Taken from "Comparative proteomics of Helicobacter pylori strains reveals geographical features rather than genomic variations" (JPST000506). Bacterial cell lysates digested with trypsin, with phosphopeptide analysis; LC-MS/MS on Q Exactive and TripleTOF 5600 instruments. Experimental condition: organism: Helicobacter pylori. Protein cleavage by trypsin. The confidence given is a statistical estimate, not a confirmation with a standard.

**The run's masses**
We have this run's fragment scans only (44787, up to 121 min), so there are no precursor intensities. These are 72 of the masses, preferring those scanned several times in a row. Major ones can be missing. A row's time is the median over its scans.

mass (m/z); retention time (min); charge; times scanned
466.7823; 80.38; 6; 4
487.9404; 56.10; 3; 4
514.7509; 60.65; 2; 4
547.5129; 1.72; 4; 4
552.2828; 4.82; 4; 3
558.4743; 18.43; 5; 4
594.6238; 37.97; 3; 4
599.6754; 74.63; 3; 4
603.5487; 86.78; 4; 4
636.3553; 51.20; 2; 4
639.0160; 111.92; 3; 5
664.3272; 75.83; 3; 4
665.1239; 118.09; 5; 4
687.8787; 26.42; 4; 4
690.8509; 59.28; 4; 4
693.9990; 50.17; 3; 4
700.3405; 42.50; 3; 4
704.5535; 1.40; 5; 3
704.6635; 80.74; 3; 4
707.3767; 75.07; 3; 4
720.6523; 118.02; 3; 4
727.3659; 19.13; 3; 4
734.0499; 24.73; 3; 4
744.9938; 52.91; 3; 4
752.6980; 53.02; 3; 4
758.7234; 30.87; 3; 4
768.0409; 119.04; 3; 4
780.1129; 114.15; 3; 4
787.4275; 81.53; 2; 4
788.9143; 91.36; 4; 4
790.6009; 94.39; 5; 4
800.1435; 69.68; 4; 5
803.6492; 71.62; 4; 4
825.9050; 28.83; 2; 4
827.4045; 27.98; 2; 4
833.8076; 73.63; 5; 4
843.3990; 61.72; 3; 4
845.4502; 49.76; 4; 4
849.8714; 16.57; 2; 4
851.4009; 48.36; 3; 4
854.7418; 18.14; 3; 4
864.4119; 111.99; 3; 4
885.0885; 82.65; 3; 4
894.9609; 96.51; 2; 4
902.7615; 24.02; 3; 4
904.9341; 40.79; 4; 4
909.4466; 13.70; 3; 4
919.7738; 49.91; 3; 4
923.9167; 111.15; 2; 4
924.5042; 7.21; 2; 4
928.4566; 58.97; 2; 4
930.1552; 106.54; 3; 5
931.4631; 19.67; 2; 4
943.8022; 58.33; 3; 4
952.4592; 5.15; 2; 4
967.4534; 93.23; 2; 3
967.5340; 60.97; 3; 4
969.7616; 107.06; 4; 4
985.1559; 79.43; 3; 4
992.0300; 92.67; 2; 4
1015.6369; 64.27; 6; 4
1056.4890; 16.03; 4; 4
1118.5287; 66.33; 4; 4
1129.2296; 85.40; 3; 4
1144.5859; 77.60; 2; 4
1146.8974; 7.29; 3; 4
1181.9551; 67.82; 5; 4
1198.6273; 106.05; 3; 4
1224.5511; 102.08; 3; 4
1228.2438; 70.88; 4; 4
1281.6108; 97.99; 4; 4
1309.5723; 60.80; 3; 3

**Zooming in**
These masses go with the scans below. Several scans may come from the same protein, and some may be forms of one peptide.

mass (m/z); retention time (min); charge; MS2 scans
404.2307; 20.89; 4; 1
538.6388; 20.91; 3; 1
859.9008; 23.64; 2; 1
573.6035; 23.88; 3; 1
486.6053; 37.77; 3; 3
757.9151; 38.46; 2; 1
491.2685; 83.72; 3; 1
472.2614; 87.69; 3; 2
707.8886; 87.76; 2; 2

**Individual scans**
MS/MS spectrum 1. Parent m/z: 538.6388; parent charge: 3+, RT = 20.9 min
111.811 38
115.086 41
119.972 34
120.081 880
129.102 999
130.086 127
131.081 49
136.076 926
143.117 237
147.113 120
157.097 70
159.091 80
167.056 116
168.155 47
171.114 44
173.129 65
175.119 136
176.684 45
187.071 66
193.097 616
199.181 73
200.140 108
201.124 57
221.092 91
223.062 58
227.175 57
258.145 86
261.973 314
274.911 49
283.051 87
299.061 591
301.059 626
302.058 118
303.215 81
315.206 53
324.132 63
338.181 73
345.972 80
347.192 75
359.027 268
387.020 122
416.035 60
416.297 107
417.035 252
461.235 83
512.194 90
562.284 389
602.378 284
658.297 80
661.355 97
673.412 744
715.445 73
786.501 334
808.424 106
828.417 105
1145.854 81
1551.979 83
Top candidate: AKEGLDDVIAWIKR - 0.99
From: Urease accessory protein UreG (ureG, Q09066)
Peak identities: 159.091 immonium W, 175.119 y1, 200.140 b2, 303.215 y2, 416.297 y3, 602.378 y4, 673.412 y5, 786.501 y6, 828.417 b8

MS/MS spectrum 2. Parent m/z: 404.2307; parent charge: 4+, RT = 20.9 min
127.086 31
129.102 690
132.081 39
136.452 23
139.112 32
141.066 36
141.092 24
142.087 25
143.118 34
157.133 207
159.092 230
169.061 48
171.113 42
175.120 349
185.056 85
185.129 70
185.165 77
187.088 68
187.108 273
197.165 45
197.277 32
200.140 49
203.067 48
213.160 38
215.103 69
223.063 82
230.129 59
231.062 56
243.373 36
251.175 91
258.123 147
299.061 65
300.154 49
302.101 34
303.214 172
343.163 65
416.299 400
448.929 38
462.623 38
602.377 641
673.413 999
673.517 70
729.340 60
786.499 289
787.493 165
Same neutral mass as scan 1, in a different charge state and at about the same time. Recurring here: that scan's b2, y1, y2, y3, y4, y5 and y6.
Top candidate: AKEGLDDVIAWIKR - 0.99
From: Urease accessory protein UreG (ureG, Q09066)
Peak identities: 143.118 internal-GL-28, 157.133 internal-IA-28, 159.092 immonium W, 171.113 internal-GL, 175.120 y1, 185.129 internal-IA, 185.165 internal-VI-28, 187.108 internal-DV-28, 200.140 b2, 203.067 internal-DD-28, 213.160 internal-VI, 215.103 internal-DV, 230.129 internal-AW-28, 231.062 internal-DD, 258.123 internal-AW, 300.154 internal-EGL, 303.214 y2, 416.299 y3, 602.377 y4, 673.413 y5, 729.340 b7, 786.499 y6, 787.493 y6 13C

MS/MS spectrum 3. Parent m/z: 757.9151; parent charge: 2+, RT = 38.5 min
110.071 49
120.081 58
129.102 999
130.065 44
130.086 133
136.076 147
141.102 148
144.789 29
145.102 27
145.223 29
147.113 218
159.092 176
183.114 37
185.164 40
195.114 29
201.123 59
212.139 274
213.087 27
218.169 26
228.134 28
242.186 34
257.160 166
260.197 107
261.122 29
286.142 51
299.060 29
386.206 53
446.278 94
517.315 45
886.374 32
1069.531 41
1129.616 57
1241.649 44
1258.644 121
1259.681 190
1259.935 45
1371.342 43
Top candidate: (cam)-AKEGLDDVIAWIK - 0.70 / AK(cam)EGLDDVIAWIK - 0.05 / something else - 0.25
The doubt is over which residue is modified.
From: Urease accessory protein UreG (ureG, Q09066), if the peptide is right
Peak identities for the first candidate: 129.102 y1-18, 130.086 y1-17, 147.113 y1, 159.092 immonium W, 242.186 y2-18, 257.160 b2, 260.197 y2, 286.142 internal-GLD, 386.206 b3, 446.278 y3, 517.315 y4, 1129.616 y10, 1241.649 y11-17, 1258.644 y11

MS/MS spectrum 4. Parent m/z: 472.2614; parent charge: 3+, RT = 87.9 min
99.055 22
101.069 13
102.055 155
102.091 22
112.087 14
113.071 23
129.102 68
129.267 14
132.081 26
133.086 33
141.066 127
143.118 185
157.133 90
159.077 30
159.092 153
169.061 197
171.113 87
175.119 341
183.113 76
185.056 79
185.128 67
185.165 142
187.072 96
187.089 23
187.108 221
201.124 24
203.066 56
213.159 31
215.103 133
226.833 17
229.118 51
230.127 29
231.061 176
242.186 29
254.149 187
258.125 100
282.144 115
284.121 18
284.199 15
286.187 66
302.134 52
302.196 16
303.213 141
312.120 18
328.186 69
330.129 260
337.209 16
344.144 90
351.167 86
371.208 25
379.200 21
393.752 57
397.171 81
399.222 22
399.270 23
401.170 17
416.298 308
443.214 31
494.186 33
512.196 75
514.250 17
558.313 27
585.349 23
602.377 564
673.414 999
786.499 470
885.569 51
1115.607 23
Against scan 2, the neutral mass is about 199.13 Da lighter. Recurring here: that scan's y1, y2, y3, y4, y5 and y6.
Top candidate: EGLDDVIAWIKR - 0.99
From: Urease accessory protein UreG (ureG, Q09066)
Peak identities: 102.055 a1, 112.087 immonium R-17, 143.118 internal-GL-28, 157.133 internal-IA-28, 159.077 a2, 159.092 immonium W, 169.061 b2-18, 171.113 internal-GL, 175.119 y1, 185.128 internal-IA, 185.165 internal-VI-28, 187.072 b2, 187.108 internal-DV-28, 201.124 internal-LD-28, 203.066 internal-DD-28, 213.159 internal-VI, 215.103 internal-DV, 229.118 internal-LD, 230.127 internal-AW-28, 231.061 internal-DD, 242.186 internal-IK, 258.125 internal-AW, 282.144 b3-18, 284.199 internal-VIA, 286.187 y2-17, 303.213 y2, 328.186 internal-DVI, 330.129 internal-DDV, 337.209 y5(2+), 344.144 internal-LDD, 371.208 internal-IAW, 393.752 y6(2+), 397.171 b4-18, 399.222 internal-DVIA, 399.270 y3-17, 401.170 internal-GLDD, 416.298 y3, 443.214 internal-LDDV, 512.196 b5-18, 558.313 y9(2+), 585.349 y4-17, 602.377 y4, 673.414 y5, 786.499 y6, 885.569 y7

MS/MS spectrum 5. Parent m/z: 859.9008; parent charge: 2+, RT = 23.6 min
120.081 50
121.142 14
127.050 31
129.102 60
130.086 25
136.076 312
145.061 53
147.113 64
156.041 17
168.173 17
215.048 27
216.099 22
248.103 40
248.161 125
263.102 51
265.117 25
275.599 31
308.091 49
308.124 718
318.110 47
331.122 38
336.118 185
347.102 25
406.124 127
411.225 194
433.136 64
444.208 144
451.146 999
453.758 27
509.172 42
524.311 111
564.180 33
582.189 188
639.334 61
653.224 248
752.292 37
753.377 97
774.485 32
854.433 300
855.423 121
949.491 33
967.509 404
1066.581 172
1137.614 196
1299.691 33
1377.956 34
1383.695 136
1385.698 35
Top candidate: (cam)-DYDMAVITNDIYTK - 0.50 / D(cam)YDMAVITNDIYTK - 0.15 / something else - 0.35
The doubt is over which residue is modified.
From: Urease accessory protein UreG (ureG, Q09066), if the peptide is right
Peak identities for the first candidate: 129.102 y1-18, 130.086 y1-17, 136.076 immonium Y, 145.061 a1, 147.113 y1, 216.099 internal-TN, 248.161 y2, 265.117 internal-YT, 308.124 a2, 318.110 b2-18, 331.122 internal-TND, 336.118 b2, 411.225 y3, 433.136 b3-18, 444.208 internal-ITND, 451.146 b3, 524.311 y4, 564.180 b4-18, 582.189 b4, 639.334 y5, 653.224 b5, 752.292 b6, 753.377 y6, 854.433 y7, 855.423 y7 13C, 949.491 y8-18, 967.509 y8, 1066.581 y9, 1137.614 y10, 1383.695 y12

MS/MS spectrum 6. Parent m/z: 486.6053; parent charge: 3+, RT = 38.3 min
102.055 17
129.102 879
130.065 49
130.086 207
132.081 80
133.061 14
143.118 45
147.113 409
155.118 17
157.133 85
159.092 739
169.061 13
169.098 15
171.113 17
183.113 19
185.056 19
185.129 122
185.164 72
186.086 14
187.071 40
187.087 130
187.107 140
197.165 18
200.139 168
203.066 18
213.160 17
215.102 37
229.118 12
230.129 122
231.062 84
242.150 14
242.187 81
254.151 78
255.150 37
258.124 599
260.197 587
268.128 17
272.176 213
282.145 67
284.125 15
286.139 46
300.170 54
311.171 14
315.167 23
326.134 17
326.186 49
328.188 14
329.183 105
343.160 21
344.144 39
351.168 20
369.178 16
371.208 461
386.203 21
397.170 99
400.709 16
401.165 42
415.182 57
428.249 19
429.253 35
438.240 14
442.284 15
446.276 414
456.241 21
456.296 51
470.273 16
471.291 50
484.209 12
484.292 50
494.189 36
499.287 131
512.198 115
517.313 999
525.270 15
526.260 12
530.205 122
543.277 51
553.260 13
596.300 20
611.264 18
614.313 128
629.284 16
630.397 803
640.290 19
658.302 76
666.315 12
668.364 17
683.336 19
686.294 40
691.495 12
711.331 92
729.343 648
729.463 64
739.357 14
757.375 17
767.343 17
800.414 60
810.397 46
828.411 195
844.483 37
Against scan 2, this peptide measures about 156.10 Da lighter. The peaks in common include scan 2's b2 and b7. Shifted by that mass: that scan's y2 to 147.113 (y1 here), y3 to 260.197 (y2 here), y4 to 446.276 (y3 here), y5 to 517.313 (y4 here), y6 to 630.397 (y5 here).
Top candidate: AKEGLDDVIAWIK - 0.99
From: Urease accessory protein UreG (ureG, Q09066)
Peak identities: 102.055 immonium E, 129.102 y1-18, 130.086 y1-17, 143.118 internal-GL-28, 147.113 y1, 157.133 internal-IA-28, 159.092 immonium W, 169.061 internal-EG-18, 171.113 internal-GL, 183.113 b2-17, 185.129 internal-IA, 185.164 internal-VI-28, 187.071 internal-EG, 187.107 internal-DV-28, 200.139 b2, 203.066 internal-DD-28, 213.160 internal-VI, 215.102 internal-DV, 229.118 internal-LD, 230.129 internal-AW-28, 231.062 internal-DD, 242.187 y2-18, 258.124 internal-AW, 260.197 y2, 272.176 internal-WI-28, 286.139 internal-GLD, 300.170 internal-WI, 311.171 b3-18, 315.167 internal-KEG, 328.188 internal-DVI, 329.183 b3, 344.144 internal-LDD, 369.178 b4-17, 371.208 internal-IAW, 386.203 b4, 401.165 internal-GLDD, 415.182 internal-EGLD, 428.249 internal-KEGL, 429.253 y3-17, 446.276 y3, 470.273 internal-VIAW, 471.291 a5, 484.292 internal-IAWI, 499.287 b5, 517.313 y4, 596.300 b6-18, 614.313 b6, 630.397 y5, 711.331 b7-18, 729.343 b7, 729.463 y6, 800.414 a8, 810.397 b8-18, 828.411 b8

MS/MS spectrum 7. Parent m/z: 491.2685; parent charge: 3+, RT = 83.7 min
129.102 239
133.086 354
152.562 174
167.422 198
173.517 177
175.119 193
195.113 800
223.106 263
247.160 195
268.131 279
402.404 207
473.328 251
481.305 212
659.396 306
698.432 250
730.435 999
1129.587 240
Top candidate: EGLDDVIAWIK(cam)R - 0.40 / something else - 0.60
From: Urease accessory protein UreG (ureG, Q09066), if the peptide is right
Peak identities: 175.119 y1, 473.328 y3, 659.396 y4, 730.435 y5

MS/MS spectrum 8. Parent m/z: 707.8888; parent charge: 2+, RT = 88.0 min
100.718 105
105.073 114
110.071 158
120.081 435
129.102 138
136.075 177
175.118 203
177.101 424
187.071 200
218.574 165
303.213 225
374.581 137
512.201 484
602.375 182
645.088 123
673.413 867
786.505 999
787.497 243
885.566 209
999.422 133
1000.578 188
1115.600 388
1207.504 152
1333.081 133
The same neutral mass as scan 4, in a different charge state and at about the same time. The peaks in common include scan 4's b2, y1, y2, y4, y5, y6 and y7.
Top candidate: EGLDDVIAWIKR - 0.99
From: Urease accessory protein UreG (ureG, Q09066)
Peak identities: 175.118 y1, 187.071 b2, 303.213 y2, 512.201 b5-18, 602.375 y4, 673.413 y5, 786.505 y6, 787.497 y6 13C, 885.566 y7, 1000.578 y8

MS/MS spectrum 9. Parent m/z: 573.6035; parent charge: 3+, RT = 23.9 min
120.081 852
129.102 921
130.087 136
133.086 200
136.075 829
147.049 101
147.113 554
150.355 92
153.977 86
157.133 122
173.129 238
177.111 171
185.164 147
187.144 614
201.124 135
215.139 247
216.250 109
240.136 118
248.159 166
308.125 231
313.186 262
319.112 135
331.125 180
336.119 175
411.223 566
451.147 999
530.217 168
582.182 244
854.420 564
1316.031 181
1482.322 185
Top candidate: (cam)-DYDMAVITNDIYTK - 0.65 / D(cam)YDMAVITNDIYTK - 0.05 / something else - 0.30
The doubt is over which residue is modified.
From: Urease accessory protein UreG (ureG, Q09066), if the peptide is right
Peak identities for the first candidate: 129.102 y1-18, 130.087 y1-17, 136.075 immonium Y, 147.113 y1, 187.144 internal-IT-28, 215.139 internal-IT, 248.159 y2, 308.125 a2, 331.125 internal-TND, 336.119 b2, 411.223 y3, 451.147 b3, 582.182 b4, 854.420 y7

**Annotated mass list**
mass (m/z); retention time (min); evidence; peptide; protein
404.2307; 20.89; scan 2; AKEGLDDVIAWIKR; ureG
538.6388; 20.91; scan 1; AKEGLDDVIAWIKR; ureG
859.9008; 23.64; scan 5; (cam)-DYDMAVITNDIYTK (uncertain); ureG, if the peptide is right
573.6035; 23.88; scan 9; (cam)-DYDMAVITNDIYTK (uncertain); ureG, if the peptide is right
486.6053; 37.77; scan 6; AKEGLDDVIAWIK; ureG
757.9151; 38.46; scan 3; (cam)-AKEGLDDVIAWIK (uncertain); ureG, if the peptide is right
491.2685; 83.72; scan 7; EGLDDVIAWIK(cam)R (only a guess); ureG, if the peptide is right
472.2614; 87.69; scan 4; EGLDDVIAWIKR; ureG
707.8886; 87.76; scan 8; EGLDDVIAWIKR; ureG

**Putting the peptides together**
- Scans 1, 2, 4, 6 and 8: 3 peptides of Urease accessory protein UreG (ureG, Q09066). These scans cover residues 180-193 of its 199 residues. Scans 3, 5, 7 and 9 may belong here too.